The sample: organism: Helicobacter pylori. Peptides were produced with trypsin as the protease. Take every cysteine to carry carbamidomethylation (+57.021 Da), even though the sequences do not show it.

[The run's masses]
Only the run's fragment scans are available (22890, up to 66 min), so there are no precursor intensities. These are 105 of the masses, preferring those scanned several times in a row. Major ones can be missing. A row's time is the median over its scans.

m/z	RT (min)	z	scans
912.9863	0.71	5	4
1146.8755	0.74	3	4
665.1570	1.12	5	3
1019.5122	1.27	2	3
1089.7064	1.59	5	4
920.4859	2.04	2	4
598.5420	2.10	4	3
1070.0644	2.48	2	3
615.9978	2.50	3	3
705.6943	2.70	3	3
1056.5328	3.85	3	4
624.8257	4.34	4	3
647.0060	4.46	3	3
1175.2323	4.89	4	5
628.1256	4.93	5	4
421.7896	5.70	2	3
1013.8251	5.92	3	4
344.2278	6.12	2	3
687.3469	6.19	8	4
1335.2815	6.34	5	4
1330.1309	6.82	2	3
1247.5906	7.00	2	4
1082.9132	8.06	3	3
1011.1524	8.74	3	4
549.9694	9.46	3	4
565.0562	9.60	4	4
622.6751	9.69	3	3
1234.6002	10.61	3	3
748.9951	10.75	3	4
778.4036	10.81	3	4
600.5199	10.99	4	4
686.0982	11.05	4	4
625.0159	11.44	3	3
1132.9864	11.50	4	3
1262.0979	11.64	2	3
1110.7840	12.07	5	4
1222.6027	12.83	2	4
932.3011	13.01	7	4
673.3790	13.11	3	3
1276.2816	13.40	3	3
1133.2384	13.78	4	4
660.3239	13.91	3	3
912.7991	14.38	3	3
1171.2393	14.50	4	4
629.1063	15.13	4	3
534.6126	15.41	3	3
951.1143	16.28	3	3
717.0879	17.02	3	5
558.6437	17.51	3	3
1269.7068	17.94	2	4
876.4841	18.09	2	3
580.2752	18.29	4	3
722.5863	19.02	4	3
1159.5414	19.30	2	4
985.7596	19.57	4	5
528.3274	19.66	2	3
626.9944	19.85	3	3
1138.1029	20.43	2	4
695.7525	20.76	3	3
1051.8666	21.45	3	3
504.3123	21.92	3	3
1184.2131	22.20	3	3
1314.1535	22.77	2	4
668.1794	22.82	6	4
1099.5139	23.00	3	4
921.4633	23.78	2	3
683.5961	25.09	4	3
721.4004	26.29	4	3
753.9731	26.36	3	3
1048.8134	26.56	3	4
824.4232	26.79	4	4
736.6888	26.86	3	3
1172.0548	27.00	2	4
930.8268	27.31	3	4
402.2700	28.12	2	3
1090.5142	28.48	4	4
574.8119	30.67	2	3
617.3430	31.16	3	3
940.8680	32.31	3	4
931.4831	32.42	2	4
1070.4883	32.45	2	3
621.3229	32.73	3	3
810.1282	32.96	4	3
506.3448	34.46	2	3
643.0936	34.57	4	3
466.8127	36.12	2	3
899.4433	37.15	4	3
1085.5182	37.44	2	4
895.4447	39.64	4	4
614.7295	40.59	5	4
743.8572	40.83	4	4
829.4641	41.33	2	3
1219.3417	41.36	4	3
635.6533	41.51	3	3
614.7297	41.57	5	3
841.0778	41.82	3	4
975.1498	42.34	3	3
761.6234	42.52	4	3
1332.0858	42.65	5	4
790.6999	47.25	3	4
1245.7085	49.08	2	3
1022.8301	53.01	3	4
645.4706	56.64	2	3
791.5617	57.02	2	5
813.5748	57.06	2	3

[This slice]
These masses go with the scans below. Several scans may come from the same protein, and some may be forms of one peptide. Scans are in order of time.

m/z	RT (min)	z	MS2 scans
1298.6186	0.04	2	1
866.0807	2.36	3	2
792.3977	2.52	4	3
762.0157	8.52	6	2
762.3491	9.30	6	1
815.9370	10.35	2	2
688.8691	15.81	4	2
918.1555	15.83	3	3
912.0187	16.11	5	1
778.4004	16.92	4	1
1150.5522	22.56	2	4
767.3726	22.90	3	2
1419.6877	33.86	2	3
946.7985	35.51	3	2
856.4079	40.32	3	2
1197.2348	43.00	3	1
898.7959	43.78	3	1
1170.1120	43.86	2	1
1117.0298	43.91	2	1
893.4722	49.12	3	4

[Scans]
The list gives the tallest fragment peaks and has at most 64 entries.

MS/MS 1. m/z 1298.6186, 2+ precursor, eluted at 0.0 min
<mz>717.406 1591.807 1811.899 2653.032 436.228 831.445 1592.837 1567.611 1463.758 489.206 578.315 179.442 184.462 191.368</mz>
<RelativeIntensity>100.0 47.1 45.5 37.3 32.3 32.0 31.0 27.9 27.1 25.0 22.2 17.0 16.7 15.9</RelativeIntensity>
Labelled peaks: y3 = 436.228; y6 = 717.406; y7 = 831.445; y13 = 1463.758; y15 = 1591.807; y17 = 1811.899; b5-H2O = 489.206
Peptide: GSQSFMFGYGAGTDVLFNPAIFNR (confidence 0.90)
Source protein: Uncharacterized protein (BIZ48_00040, A0A086RS75)

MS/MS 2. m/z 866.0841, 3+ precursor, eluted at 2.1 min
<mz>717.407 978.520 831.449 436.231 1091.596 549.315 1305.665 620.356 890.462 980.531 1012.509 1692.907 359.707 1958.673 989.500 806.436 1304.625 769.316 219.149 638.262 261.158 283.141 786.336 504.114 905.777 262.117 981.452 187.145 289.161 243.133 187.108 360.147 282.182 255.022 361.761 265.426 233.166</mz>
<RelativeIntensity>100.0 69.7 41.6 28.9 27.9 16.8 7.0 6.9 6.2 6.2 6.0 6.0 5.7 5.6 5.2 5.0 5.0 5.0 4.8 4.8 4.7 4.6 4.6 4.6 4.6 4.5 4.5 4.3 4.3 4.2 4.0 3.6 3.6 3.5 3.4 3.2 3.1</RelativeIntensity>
The same neutral mass as scan 1, at another charge, but 2 min later. Shared peaks include that scan's y3, y6 and y7.
Labelled peaks: y2 = 289.161; y3 = 436.231; y4 = 549.315; y5 = 620.356; y6 = 717.407; y7 = 831.449; y8 = 978.520; y9 = 1091.596; b4 = 360.147; b6 = 638.262; int. FN = 262.117; int. PAI = 282.182; int. NPA = 283.141
Peptide: GSQSFMFGYGAGTDVLFNPAIFNR (confidence 0.90)
Source protein: Uncharacterized protein (BIZ48_00040, A0A086RS75)

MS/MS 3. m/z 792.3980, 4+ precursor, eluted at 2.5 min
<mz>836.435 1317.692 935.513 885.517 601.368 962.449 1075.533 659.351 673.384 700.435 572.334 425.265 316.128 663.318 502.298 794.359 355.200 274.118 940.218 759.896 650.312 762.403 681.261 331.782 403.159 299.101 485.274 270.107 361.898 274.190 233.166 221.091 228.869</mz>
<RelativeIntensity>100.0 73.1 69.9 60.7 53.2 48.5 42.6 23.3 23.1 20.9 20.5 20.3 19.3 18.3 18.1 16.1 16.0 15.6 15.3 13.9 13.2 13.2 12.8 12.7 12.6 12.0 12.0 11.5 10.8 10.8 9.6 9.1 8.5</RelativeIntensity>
Labelled peaks: y3 = 425.265; y4 = 572.334; y5 = 673.384; y6 = 836.435; y7 = 935.513; y11 = 1317.692; y11++ = 659.351; b2 = 221.091; b7 = 794.359; b9 = 962.449; b10 = 1075.533; int. PDG = 270.107; int. SW = 274.118; int. WE = 316.128
Peptide: YGTTEIEPALATSWEISPDGLVYTFHLR (confidence 0.90)
Source protein: ABC transporter substrate-binding protein (F7218_00975, A0A7K1NYG6)

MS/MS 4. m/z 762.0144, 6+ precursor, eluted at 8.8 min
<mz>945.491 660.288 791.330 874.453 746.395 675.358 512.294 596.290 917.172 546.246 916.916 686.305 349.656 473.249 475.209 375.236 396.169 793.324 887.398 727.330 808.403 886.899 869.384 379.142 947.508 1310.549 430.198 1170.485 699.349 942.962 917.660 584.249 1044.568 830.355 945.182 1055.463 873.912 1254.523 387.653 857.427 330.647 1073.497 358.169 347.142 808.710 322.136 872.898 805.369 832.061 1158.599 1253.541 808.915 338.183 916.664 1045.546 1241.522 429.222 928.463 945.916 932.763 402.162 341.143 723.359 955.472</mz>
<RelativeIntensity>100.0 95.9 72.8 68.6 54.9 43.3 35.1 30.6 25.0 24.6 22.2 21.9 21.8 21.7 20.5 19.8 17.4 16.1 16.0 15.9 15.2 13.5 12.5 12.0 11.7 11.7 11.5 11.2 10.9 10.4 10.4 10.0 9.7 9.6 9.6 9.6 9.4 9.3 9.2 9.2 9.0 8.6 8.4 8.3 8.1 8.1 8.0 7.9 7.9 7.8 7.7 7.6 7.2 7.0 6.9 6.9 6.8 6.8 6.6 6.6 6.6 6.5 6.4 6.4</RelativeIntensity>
Labelled peaks: y3 = 375.236; y4 = 512.294; y5 = 675.358; y5++ = 338.183; y6 = 746.395; y7 = 874.453; y8 = 945.491; y8++ = 473.249; y9 = 1044.568; y10 = 1158.599; y13++ = 723.359; y22+++ = 832.061; b4 = 475.209; b5 = 546.246; b6 = 660.288; b6++ = 330.647; b7 = 791.330; b7++ = 396.169; b15++ = 830.355; b16++ = 886.899; y7-NH3 = 857.427; y8-NH3 = 928.463; b6-CH4SO = 596.290; b6-NH3++ = 322.136; b7-CH4SO = 727.330; b7-NH3++ = 387.653; b14-NH3++ = 793.324; int. TADN = 402.162; b16++ isotope = 887.398
Peptide: RM[+15.9949]GNANMIDSMIHDGLWDAFNDYHMGITADNVAQAYHISR (confidence 0.90)
Source protein: Acetyl-CoA C-acetyltransferase (HGK51_03365, A0ABD7CD11)

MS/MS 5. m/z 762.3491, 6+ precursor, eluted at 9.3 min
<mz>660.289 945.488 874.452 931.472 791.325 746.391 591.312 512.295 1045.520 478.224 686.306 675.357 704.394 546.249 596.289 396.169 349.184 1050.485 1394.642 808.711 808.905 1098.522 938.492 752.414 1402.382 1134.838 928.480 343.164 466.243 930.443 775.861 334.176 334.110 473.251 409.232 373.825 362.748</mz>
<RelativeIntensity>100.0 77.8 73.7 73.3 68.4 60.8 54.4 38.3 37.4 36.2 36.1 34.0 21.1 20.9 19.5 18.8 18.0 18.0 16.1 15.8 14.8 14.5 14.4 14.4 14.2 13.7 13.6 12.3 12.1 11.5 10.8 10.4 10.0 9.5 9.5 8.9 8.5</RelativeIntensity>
Labelled peaks: y4 = 512.295; y5 = 675.357; y6 = 746.391; y7 = 874.452; y8 = 945.488; y8++ = 473.251; b5 = 546.249; b6 = 660.289; b7 = 791.325; b7++ = 396.169; y8-NH3 = 928.480; b6-CH4SO = 596.289
Peptide: RM[+15.9949]GNANMIDSM[+15.9949]VHDGLWDAFNDYHMGITADNVAQAYHISR (confidence 0.40); alternatively RM[+15.9949]GNANMIDSMVHDGLWDAFNDYHM[+15.9949]GITADNVAQAYHISR (confidence 0.20)
Source protein: a variant or close relative of Acetyl-CoA C-acetyltransferase (HGK51_03365, A0ABD7CD11), if the peptide is right

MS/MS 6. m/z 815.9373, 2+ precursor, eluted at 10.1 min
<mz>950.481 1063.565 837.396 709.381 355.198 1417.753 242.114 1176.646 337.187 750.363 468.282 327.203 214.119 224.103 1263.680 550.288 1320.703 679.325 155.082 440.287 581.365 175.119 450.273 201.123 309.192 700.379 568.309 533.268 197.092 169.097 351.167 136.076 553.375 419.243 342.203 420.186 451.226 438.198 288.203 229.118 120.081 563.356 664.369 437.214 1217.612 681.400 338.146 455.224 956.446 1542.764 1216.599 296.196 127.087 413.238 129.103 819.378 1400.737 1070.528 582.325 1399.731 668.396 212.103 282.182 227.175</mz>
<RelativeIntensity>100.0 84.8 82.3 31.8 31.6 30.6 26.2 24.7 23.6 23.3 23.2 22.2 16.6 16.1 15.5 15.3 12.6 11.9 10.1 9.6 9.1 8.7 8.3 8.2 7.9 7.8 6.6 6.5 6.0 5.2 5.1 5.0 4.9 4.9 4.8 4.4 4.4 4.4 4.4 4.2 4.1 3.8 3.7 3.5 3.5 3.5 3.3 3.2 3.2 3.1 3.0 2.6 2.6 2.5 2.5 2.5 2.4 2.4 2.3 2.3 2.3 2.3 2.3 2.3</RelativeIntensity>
Labelled peaks: y1 = 175.119; y2 = 288.203; y3 = 419.243; y4 = 550.288; y5 = 679.325; y6 = 750.363; y7 = 837.396; y8 = 950.481; y9 = 1063.565; y10 = 1176.646; y11 = 1263.680; y12 = 1320.703; y13 = 1417.753; y13++ = 709.381; b2 = 214.119; b5 = 455.224; b6 = 568.309; b7 = 681.400; y7-H2O = 819.378; y13-NH3 = 1400.737; y13-H2O++ = 700.379; b2-NH3 = 197.092; b4-NH3 = 351.167; b5-H2O = 437.214; b5-NH3 = 438.198; b7-NH3 = 664.369; int. PG-CO = 127.087; int. PG = 155.082; int. SI = 201.123; int. NP = 212.103; int. PGS-H2O = 224.103; int. II = 227.175; int. PGS = 242.114; int. PGSI = 355.198; int. PGSII = 468.282; int. PGSIIL = 581.365
Peptide: VNPGSIILSAEMMLR (confidence 0.99)
Source protein: Isocitrate dehydrogenase [NADP] (icd, P56063)

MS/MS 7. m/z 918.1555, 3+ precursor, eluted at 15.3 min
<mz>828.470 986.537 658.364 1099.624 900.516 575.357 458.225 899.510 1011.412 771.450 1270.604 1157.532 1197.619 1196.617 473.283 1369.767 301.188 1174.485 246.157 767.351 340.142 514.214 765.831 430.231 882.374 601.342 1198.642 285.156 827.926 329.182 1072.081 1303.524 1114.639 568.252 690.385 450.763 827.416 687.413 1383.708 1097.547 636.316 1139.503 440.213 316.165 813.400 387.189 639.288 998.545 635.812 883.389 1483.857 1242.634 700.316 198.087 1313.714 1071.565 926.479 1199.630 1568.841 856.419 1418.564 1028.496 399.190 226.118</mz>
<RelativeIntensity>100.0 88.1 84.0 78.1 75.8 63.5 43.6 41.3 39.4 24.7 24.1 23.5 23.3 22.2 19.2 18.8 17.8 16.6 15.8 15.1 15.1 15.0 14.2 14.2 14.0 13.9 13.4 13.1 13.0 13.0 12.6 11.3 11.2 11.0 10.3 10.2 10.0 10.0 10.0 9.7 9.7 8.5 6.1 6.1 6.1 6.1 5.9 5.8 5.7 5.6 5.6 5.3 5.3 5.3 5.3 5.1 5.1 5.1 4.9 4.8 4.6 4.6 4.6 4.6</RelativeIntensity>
Labelled peaks: y2 = 246.157; y4 = 473.283; y5 = 601.342; y6 = 658.364; y7 = 771.450; y8 = 828.470; y9 = 899.510; y10 = 986.537; y11 = 1099.624; y14 = 1369.767; b4 = 329.182; b5 = 458.225; b12 = 1157.532; b14 = 1383.708; b3-H2O = 198.087; b5-H2O = 440.213; a4 = 301.188; a5 = 430.231; int. LGN = 285.156; int. SGLE = 387.189; int. PSDV = 399.190; int. PSDVD = 514.214
Peptide: ASGLEPSDVDSVILGNVLSAGLGQNIAR (confidence 0.99)
Source protein: a variant or close relative of Acetyl-CoA C-acetyltransferase (HGK51_03365, A0ABD7CD11)

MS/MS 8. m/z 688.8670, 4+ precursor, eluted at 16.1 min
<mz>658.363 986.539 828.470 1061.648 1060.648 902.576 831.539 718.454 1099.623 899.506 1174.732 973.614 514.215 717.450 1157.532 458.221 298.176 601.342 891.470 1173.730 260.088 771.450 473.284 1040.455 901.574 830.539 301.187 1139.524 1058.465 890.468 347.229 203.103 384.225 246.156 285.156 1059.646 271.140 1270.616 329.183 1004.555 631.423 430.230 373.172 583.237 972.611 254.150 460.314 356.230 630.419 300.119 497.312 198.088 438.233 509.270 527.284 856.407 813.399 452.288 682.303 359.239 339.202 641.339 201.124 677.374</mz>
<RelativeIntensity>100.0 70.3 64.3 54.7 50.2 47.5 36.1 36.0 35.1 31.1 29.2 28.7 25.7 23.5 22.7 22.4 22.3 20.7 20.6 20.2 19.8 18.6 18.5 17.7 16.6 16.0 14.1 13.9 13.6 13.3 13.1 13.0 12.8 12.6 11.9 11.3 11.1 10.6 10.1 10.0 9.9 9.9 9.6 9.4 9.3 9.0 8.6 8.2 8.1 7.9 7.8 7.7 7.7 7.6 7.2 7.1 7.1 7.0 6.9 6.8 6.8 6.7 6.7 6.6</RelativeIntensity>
The same neutral mass as scan 7, at another charge. Recurring here: scan 7's y4, y5, y6, y7, y8, y9, y10 and y11.
Labelled peaks: y2 = 246.156; y3 = 359.239; y4 = 473.284; y5 = 601.342; y6 = 658.363; y7 = 771.450; y8 = 828.470; y9 = 899.506; y10 = 986.539; y11 = 1099.623; b4 = 329.183; b5 = 458.221; b9 = 856.407; b11 = 1058.465; b12 = 1157.532; b13 = 1270.616; y6-NH3 = 641.339; b3-H2O = 198.088; b11-H2O = 1040.455; b12-H2O = 1139.524; a4 = 301.187; a5 = 430.230; int. LS = 201.124; int. GNV = 271.140; int. LGN = 285.156; int. PSD = 300.119; int. LGNV = 384.225; int. PSDVD = 514.215
Peptide: ASGLEPSDVDSVILGNVLSAGLGQNIAR (confidence 0.99)
Source protein: a variant or close relative of Acetyl-CoA C-acetyltransferase (HGK51_03365, A0ABD7CD11)

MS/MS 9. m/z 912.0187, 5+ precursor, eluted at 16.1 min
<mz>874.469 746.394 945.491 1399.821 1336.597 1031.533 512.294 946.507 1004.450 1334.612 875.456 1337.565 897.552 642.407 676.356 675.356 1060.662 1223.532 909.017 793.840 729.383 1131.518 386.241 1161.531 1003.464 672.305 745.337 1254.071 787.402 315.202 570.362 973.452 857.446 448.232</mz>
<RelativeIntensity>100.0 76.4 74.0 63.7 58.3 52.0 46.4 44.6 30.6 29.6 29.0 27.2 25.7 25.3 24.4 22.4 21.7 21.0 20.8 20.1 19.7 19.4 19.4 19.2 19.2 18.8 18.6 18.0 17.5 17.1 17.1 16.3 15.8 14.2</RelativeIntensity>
Labelled peaks: y4 = 512.294; y5 = 675.356; y6 = 746.394; y8 = 945.491; y5 isotope = 676.356
Peptide: RMGNANM[+15.9949]IDSMVHDGLWDAFNDYHMGITADNVAQAYHISR via the M+3 peak (confidence 0.30); alternatively RM[+15.9949]GNANMIDSMVHDGLWDAFNDYHMGITADNVAQAYHISR via the M+3 peak (confidence 0.15); alternatively RMGNANMIDSM[+15.9949]VHDGLWDAFNDYHMGITADNVAQAYHISR via the M+3 peak (confidence 0.10)
Source protein: a variant or close relative of Acetyl-CoA C-acetyltransferase (HGK51_03365, A0ABD7CD11), if the peptide is right

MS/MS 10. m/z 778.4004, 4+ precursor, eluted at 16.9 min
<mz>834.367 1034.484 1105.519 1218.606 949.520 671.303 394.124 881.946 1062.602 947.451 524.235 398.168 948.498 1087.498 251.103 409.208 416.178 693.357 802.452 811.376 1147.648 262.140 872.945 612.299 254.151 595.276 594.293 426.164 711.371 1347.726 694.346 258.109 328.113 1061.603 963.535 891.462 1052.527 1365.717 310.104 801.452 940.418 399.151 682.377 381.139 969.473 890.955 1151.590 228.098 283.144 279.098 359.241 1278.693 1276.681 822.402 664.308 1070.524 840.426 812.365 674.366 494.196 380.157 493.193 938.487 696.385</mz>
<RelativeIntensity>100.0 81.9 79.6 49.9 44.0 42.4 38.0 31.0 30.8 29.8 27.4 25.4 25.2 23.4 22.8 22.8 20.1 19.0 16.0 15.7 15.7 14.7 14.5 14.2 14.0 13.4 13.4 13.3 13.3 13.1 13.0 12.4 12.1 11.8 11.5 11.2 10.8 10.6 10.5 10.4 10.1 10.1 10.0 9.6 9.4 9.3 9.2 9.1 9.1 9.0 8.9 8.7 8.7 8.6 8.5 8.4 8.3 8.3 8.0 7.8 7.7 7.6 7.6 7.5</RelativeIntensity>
Labelled peaks: nothing assigned
Peptide: unidentified

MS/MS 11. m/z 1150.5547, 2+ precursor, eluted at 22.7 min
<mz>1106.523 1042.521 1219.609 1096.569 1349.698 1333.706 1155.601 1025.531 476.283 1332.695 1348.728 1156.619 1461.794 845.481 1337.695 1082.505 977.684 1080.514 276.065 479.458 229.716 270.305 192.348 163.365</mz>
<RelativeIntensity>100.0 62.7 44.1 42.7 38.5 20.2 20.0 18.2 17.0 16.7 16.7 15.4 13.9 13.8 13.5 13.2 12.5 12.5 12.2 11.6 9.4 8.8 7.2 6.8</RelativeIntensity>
Labelled peaks: y10 = 1106.523; y11 = 1219.609; y12 = 1332.695; y10-CH4SO = 1042.521; y11-CH4SO = 1155.601; y12 isotope = 1333.706
Peptide: VLCDFDAFLLPETLM[+15.9949]SGMPK (confidence 0.40); alternatively VLCDFDAFLLPETLMSGM[+15.9949]PK (confidence 0.20)
Source protein: Uncharacterized protein (BB406_06015, A0A1V3AR19), if the peptide is right

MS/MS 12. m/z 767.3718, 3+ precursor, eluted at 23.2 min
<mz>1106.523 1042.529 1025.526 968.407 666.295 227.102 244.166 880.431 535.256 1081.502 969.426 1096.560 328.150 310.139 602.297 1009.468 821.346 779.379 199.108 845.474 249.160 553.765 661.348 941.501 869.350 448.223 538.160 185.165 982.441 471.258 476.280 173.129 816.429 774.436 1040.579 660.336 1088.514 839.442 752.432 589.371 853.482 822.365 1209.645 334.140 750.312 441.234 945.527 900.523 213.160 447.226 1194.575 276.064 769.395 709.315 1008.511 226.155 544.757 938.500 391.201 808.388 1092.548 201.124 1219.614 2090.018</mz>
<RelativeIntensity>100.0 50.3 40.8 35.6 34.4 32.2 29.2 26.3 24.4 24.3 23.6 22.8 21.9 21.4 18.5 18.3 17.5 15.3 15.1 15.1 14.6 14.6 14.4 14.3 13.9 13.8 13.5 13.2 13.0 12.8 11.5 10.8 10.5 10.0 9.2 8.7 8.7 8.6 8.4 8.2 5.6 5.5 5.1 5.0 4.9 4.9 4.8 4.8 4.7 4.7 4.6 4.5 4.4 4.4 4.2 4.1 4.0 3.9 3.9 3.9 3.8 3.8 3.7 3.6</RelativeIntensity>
Labelled peaks: y2 = 244.166; y3 = 391.201; y4 = 448.223; y5 = 535.256; y6 = 666.295; y7 = 779.379; y8 = 880.431; y9 = 1009.468; y10 = 1106.523; y10++ = 553.765; y11 = 1219.614; b2 = 213.160; b6 = 750.312; b7 = 821.346; b9 = 1081.502; y2-H2O = 226.155; y5-CH4SO = 471.258; y6-CH4SO = 602.297; y8-CH4SO = 816.429; y10-CH4SO = 1042.529; y10-H2O = 1088.514; y10-H2O++ = 544.757; a2 = 185.165; int. PE-CO = 199.108; int. PE = 227.102; int. CD = 276.064; int. PET-H2O = 310.139; int. PET = 328.150; int. FDA = 334.140; int. LPET = 441.234; int. DAFL = 447.226; int. CDFD = 538.160
Peptide: VLCDFDAFLLPETLMSGM[+15.9949]PK (confidence 0.99)
Source protein: Uncharacterized protein (BB406_06015, A0A1V3AR19)
Further peaks fit a co-eluting peptide: SLNAGFFGGIQLAGDTYISTLR/3 at m/z 767.74, with b2 = 201.124; y4 = 476.280; y5 = 589.371; y6 = 752.432; y7 = 853.482; y9 = 1025.526; b11 = 1092.548; y10 = 1096.560; y11 = 1209.645

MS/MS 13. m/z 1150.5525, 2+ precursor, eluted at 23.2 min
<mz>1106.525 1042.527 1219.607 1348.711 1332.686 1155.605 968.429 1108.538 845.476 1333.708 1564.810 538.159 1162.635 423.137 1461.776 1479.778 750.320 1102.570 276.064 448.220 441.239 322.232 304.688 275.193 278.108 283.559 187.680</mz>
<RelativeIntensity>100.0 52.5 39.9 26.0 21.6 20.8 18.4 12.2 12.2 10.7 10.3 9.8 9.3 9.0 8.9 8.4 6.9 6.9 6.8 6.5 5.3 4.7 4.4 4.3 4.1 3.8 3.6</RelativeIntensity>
Same neutral mass as scan 12, in a different charge state and at about the same time. The peaks in common include that scan's b6, y4, y10 and y11.
Labelled peaks: y4 = 448.220; y10 = 1106.525; y11 = 1219.607; y12 = 1332.686; y13 = 1479.778; b6 = 750.320; b8 = 968.429; y10-CH4SO = 1042.527; y11-CH4SO = 1155.605; y13-H2O = 1461.776; int. CD = 276.064; int. CDF = 423.137; int. CDFD = 538.159
Peptide: VLCDFDAFLLPETLMSGM[+15.9949]PK (confidence 0.70); alternatively VLCDFDAFLLPETLM[+15.9949]SGMPK (confidence 0.20)
Source protein: Uncharacterized protein (BB406_06015, A0A1V3AR19)

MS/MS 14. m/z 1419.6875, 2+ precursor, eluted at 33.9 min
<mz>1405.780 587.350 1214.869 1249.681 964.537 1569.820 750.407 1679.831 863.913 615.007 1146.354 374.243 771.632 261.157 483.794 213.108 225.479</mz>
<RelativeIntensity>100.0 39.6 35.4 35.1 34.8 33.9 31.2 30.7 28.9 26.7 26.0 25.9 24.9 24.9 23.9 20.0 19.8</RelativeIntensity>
Labelled peaks: y2 = 261.157; y3 = 374.243; y5 = 587.350; y6 = 750.407; y8 = 964.537; y11 = 1249.681; y13 = 1405.780
Peptide: VGTMGNLSDM[+15.9949]FTYGVGIDTLYNVINK (confidence 0.45); alternatively VGTM[+15.9949]GNLSDMFTYGVGIDTLYNVINK (confidence 0.45)
Source protein: Outer membrane protein (AM496_06810, A0ABD4B4A8)

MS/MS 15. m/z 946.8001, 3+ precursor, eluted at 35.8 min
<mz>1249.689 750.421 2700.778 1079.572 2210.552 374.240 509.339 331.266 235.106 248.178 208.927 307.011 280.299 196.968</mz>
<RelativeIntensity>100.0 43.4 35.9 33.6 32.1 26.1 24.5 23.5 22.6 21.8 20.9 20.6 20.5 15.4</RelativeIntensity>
Labelled peaks: y3 = 374.240; y6 = 750.421; y9 = 1079.572; y11 = 1249.689
Peptide: VGTM[+15.9949]GNLSDMFTYGVGIDTLYNVINK (confidence 0.30); alternatively VGTMGNLSDM[+15.9949]FTYGVGIDTLYNVINK (confidence 0.30)
Source protein: Outer membrane protein (AM496_06810, A0ABD4B4A8), if the peptide is right

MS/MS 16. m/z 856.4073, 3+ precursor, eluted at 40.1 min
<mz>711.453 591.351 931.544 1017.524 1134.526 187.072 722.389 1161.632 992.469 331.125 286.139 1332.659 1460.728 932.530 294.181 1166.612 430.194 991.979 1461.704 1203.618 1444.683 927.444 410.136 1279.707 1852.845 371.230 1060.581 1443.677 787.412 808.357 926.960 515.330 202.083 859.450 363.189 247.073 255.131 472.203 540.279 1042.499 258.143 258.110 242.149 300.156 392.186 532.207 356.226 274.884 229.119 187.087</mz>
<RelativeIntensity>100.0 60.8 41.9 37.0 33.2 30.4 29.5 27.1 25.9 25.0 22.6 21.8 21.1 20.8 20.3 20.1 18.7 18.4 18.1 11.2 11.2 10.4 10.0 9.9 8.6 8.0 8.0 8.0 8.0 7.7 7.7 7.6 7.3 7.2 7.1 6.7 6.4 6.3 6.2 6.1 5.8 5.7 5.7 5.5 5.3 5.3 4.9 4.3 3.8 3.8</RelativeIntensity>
Labelled peaks: y2 = 294.181; y5 = 591.351; y6 = 722.389; y7 = 859.450; y9 = 1017.524; y11 = 1203.618; y12 = 1332.659; y13 = 1460.728; y14++ = 787.412; y17++ = 991.979; y20++ = 1134.526; b2 = 187.072; b3 = 300.156; b5 = 472.203; y13-NH3 = 1443.677; int. VGT = 258.143; int. LN[+0.9840]G = 286.139; int. MDY = 410.136; y13-NH3 isotope = 1444.683
Peptide: DALN[+0.9840]GIMDYLQESVGTHMPSIFK (confidence 0.98)
Source protein: Methyl-accepting chemotaxis protein (EGM89_02110, A0AB74KM24)

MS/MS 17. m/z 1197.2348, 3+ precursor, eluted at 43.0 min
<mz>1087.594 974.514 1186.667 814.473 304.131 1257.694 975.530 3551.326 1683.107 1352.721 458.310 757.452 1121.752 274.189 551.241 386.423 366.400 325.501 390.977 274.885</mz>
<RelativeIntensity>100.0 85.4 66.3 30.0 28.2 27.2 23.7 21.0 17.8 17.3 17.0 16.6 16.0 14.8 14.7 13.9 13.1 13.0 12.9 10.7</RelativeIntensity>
Labelled peaks: y2 = 274.189; y4 = 458.310; y7 = 757.452; y8 = 814.473; y9 = 974.514; y10 = 1087.594; y11 = 1186.667; y12 = 1257.694; b3 = 304.131
Peptide: M[+15.9949]GVLETSFKEECESDLFGEQAVLCGGLEAIVR (confidence 0.90)
Source protein: Ketol-acid reductoisomerase (NADP(+)) (ilvC, O25097)

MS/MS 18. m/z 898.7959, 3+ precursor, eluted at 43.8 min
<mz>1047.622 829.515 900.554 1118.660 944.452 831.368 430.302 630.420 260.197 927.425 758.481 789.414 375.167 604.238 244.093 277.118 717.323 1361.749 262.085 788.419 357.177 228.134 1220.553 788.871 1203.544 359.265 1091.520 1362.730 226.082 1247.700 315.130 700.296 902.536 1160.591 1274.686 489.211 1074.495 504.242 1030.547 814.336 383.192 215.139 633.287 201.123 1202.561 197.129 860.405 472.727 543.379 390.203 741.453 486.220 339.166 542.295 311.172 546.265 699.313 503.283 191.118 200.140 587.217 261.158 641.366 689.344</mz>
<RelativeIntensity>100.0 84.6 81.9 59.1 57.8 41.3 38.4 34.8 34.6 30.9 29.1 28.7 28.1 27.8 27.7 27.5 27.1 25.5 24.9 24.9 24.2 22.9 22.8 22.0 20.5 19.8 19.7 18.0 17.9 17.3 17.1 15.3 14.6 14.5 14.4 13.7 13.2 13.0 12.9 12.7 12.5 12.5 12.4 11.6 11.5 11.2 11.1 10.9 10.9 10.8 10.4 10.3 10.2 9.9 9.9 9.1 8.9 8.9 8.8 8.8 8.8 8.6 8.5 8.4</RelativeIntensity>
Labelled peaks: y2 = 260.197; y3 = 359.265; y4 = 430.302; y5 = 543.379; y6 = 630.420; y7 = 758.481; y8 = 829.515; y9 = 900.554; y10 = 1047.622; y11 = 1118.660; y12 = 1247.700; y13 = 1361.749; b2 = 262.085; b3 = 375.167; b4 = 489.211; b5 = 604.238; b6 = 717.323; b7 = 831.368; b8 = 944.452; b9 = 1091.520; b10 = 1220.553; y7-NH3 = 741.453; b3-CH4SO = 311.172; b5-NH3 = 587.217; b6-H2O = 699.313; b6-NH3 = 700.296; b7-NH3 = 814.336; b8-NH3 = 927.425; b9-NH3 = 1074.495; b10-H2O = 1202.561; b10-NH3 = 1203.544; int. NL-CO = 200.140; int. SL = 201.123; int. NE-H2O = 226.082; int. NL = 228.134; int. NE = 244.093; int. LF = 261.158; int. FE = 277.118; int. NEA = 315.130; int. ELN-H2O = 339.166; int. ELN = 357.177; int. LFE = 390.203; int. ELNE = 486.220; int. LFEL = 503.283; int. NLFE = 504.242
Peptide: M[+15.9949]NLNDINLFELNEAFAAQSLAVLK (confidence 0.45); alternatively M[+15.9949]NLNDINLFELNEAFAAQSIAVLK (confidence 0.45); alternatively M[+15.9949]NINDINLFELNEAFAAQSIAVLK (confidence 0.10)
Source protein: Acetyl-CoA C-acetyltransferase (HGK51_03365, A0ABD7CD11)

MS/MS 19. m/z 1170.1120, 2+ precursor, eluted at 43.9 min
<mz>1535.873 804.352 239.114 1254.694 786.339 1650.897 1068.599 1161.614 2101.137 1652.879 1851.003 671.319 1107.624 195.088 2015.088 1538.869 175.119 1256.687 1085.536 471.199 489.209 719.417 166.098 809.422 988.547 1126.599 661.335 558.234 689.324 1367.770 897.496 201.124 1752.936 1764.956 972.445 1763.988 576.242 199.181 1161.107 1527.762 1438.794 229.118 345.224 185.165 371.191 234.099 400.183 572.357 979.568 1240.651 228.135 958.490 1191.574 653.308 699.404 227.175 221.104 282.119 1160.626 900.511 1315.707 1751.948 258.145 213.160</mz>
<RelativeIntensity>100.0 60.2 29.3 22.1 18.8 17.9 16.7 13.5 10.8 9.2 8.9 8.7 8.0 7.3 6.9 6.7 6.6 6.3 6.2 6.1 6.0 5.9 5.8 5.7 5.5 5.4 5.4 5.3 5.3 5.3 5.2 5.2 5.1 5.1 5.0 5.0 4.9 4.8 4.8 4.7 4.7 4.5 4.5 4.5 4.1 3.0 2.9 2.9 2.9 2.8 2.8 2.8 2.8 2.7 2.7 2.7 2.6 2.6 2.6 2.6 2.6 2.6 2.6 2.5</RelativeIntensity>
Labelled peaks: y1 = 175.119; y3 = 345.224; y5 = 572.357; y6 = 719.417; y8 = 979.568; y9 = 1107.624; y10 = 1254.694; y11 = 1367.770; y12 = 1438.794; y13 = 1535.873; y14 = 1650.897; y15 = 1763.988; y16 = 1851.003; y18 = 2101.137; b2 = 239.114; b4 = 489.209; b5 = 576.242; b6 = 689.324; b7 = 804.352; b9 = 972.445; b10 = 1085.536; b2-H2O = 221.104; b4-H2O = 471.199; b5-H2O = 558.234; b6-H2O = 671.319; b7-H2O = 786.339; a6 = 661.335; prec-H2O++ = 1161.107; prec-NH3++ = 1161.614; int. SL = 201.124; int. NL = 228.135; int. LD = 229.118
Peptide: HTSYSLDPAIFQFLFNLGIR (confidence 0.99)
Source protein: Outer membrane protein (AM496_06810, A0ABD4B4A8)

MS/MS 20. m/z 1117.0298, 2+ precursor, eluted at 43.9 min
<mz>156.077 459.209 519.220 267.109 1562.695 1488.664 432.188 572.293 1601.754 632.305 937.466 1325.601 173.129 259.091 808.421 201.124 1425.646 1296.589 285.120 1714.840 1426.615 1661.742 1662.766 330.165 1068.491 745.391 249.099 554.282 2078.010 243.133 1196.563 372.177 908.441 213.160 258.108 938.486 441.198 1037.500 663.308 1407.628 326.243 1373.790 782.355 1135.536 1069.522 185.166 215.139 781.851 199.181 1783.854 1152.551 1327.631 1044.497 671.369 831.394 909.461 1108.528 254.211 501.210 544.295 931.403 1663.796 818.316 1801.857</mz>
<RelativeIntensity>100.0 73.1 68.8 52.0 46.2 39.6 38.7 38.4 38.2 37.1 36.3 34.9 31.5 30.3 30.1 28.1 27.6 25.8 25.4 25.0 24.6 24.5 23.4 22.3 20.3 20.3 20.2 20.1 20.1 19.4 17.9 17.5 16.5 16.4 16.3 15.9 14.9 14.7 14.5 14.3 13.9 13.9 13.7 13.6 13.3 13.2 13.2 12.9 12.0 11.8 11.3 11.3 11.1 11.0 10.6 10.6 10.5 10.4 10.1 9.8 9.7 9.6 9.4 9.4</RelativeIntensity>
Labelled peaks: y1 = 156.077; y2 = 285.120; y3 = 432.188; y4 = 519.220; y5 = 632.305; y6 = 745.391; y7 = 908.441; y8 = 1037.500; y10 = 1296.589; y11 = 1425.646; y12 = 1562.695; y12++ = 781.851; y13++ = 831.394; b2 = 201.124; b3 = 330.165; b4 = 459.209; b5 = 572.293; b6 = 671.369; b7 = 808.421; b8 = 937.466; b9 = 1068.491; b10 = 1196.563; b11 = 1325.601; b11++ = 663.308; b12 = 1488.664; b13 = 1601.754; b14 = 1714.840; b15 = 1801.857; y2-H2O = 267.109; y4-H2O = 501.210; y11-H2O = 1407.628; b4-H2O = 441.198; b5-H2O = 554.282; b15-H2O = 1783.854; a2 = 173.129; a5 = 544.295; prec-NH3++ = 1108.528; int. IV-CO = 185.166; int. IV = 213.160; int. IE-CO = 215.139; int. IE = 243.133; int. QE = 258.108; int. EE = 259.091; int. IEE = 372.177; y12++ isotope = 782.355
Peptide: SIEEIVHEMQEYILSFEH (confidence 0.99)
Source protein: Adenylate kinase (adk, A0A7K1P0V2)

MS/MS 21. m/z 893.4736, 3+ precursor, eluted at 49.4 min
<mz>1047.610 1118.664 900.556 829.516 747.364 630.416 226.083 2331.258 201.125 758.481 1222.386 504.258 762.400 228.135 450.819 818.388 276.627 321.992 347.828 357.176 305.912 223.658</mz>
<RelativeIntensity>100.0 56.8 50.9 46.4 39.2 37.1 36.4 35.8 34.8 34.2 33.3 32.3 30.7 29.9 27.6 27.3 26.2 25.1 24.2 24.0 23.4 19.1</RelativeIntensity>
Labelled peaks: y6 = 630.416; y7 = 758.481; y8 = 829.516; y9 = 900.556; y10 = 1047.610; y11 = 1118.664; int. SI = 201.125; int. NL = 228.135; int. ELN = 357.176
Peptide: MNLNNINLFELNEAFAAQSIAVLK via the M+1 peak (confidence 0.60); alternatively MNLNDINLFELNEAFAAQSLAVLK (confidence 0.10); alternatively MNLNDINLFELNEAFAAQSIAVLK (confidence 0.10)

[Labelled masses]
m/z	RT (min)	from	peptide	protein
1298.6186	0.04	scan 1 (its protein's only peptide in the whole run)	GSQSFMFGYGAGTDVLFNPAIFNR	Uncharacterized protein (A0A086RS75) (rests on one peptide)
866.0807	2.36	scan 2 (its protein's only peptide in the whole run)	GSQSFMFGYGAGTDVLFNPAIFNR	Uncharacterized protein (A0A086RS75) (rests on one peptide)
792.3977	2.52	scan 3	YGTTEIEPALATSWEISPDGLVYTFHLR	ABC transporter substrate-binding protein (A0A7K1NYG6)
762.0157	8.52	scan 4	RM[+15.9949]GNANMIDSMIHDGLWDAFNDYHMGITADNVAQAYHISR	Acetyl-CoA C-acetyltransferase (A0ABD7CD11)
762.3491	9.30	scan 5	RM[+15.9949]GNANMIDSM[+15.9949]VHDGLWDAFNDYHMGITADNVAQAYHISR (only a guess)	a variant or close relative of Acetyl-CoA C-acetyltransferase (A0ABD7CD11), if the peptide is right
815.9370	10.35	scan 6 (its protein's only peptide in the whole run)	VNPGSIILSAEMMLR	icd (rests on one peptide)
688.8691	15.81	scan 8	ASGLEPSDVDSVILGNVLSAGLGQNIAR	a variant or close relative of Acetyl-CoA C-acetyltransferase (A0ABD7CD11)
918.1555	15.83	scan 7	ASGLEPSDVDSVILGNVLSAGLGQNIAR	a variant or close relative of Acetyl-CoA C-acetyltransferase (A0ABD7CD11)
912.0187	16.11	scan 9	RMGNANM[+15.9949]IDSMVHDGLWDAFNDYHMGITADNVAQAYHISR via the M+3 peak (only a guess)	a variant or close relative of Acetyl-CoA C-acetyltransferase (A0ABD7CD11), if the peptide is right
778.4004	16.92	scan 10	not assigned	-
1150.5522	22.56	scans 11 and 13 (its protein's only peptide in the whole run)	VLCDFDAFLLPETLMSGM[+15.9949]PK (site uncertain)	Uncharacterized protein (A0A1V3AR19) (rests on one peptide)
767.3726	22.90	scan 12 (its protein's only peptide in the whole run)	VLCDFDAFLLPETLMSGM[+15.9949]PK	Uncharacterized protein (A0A1V3AR19) (rests on one peptide)
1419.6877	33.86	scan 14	VGTMGNLSDM[+15.9949]FTYGVGIDTLYNVINK (site uncertain)	Outer membrane protein (A0ABD4B4A8)
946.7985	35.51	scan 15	VGTM[+15.9949]GNLSDMFTYGVGIDTLYNVINK (only a guess)	Outer membrane protein (A0ABD4B4A8), if the peptide is right
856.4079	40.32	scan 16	DALN[+0.9840]GIMDYLQESVGTHMPSIFK	Methyl-accepting chemotaxis protein (A0AB74KM24)
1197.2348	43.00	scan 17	M[+15.9949]GVLETSFKEECESDLFGEQAVLCGGLEAIVR	ilvC
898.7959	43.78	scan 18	M[+15.9949]NLNDINLFELNEAFAAQSLAVLK (I or L uncertain)	Acetyl-CoA C-acetyltransferase (A0ABD7CD11)
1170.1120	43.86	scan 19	HTSYSLDPAIFQFLFNLGIR	Outer membrane protein (A0ABD4B4A8)
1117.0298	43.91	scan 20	SIEEIVHEMQEYILSFEH	adk
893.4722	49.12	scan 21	MNLNNINLFELNEAFAAQSIAVLK via the M+1 peak (uncertain)	-

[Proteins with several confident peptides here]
- Scans 4, 7, 8 and 18: 3 peptides of Acetyl-CoA C-acetyltransferase (HGK51_03365, A0ABD7CD11) or of its close relatives. Scans 5 and 9 may belong here too.
- Scans 14 and 19: 2 peptides of Outer membrane protein (AM496_06810, A0ABD4B4A8). These scans cover residues 146-171 and 205-224 of its 270 residues. Scan 15 may belong here too.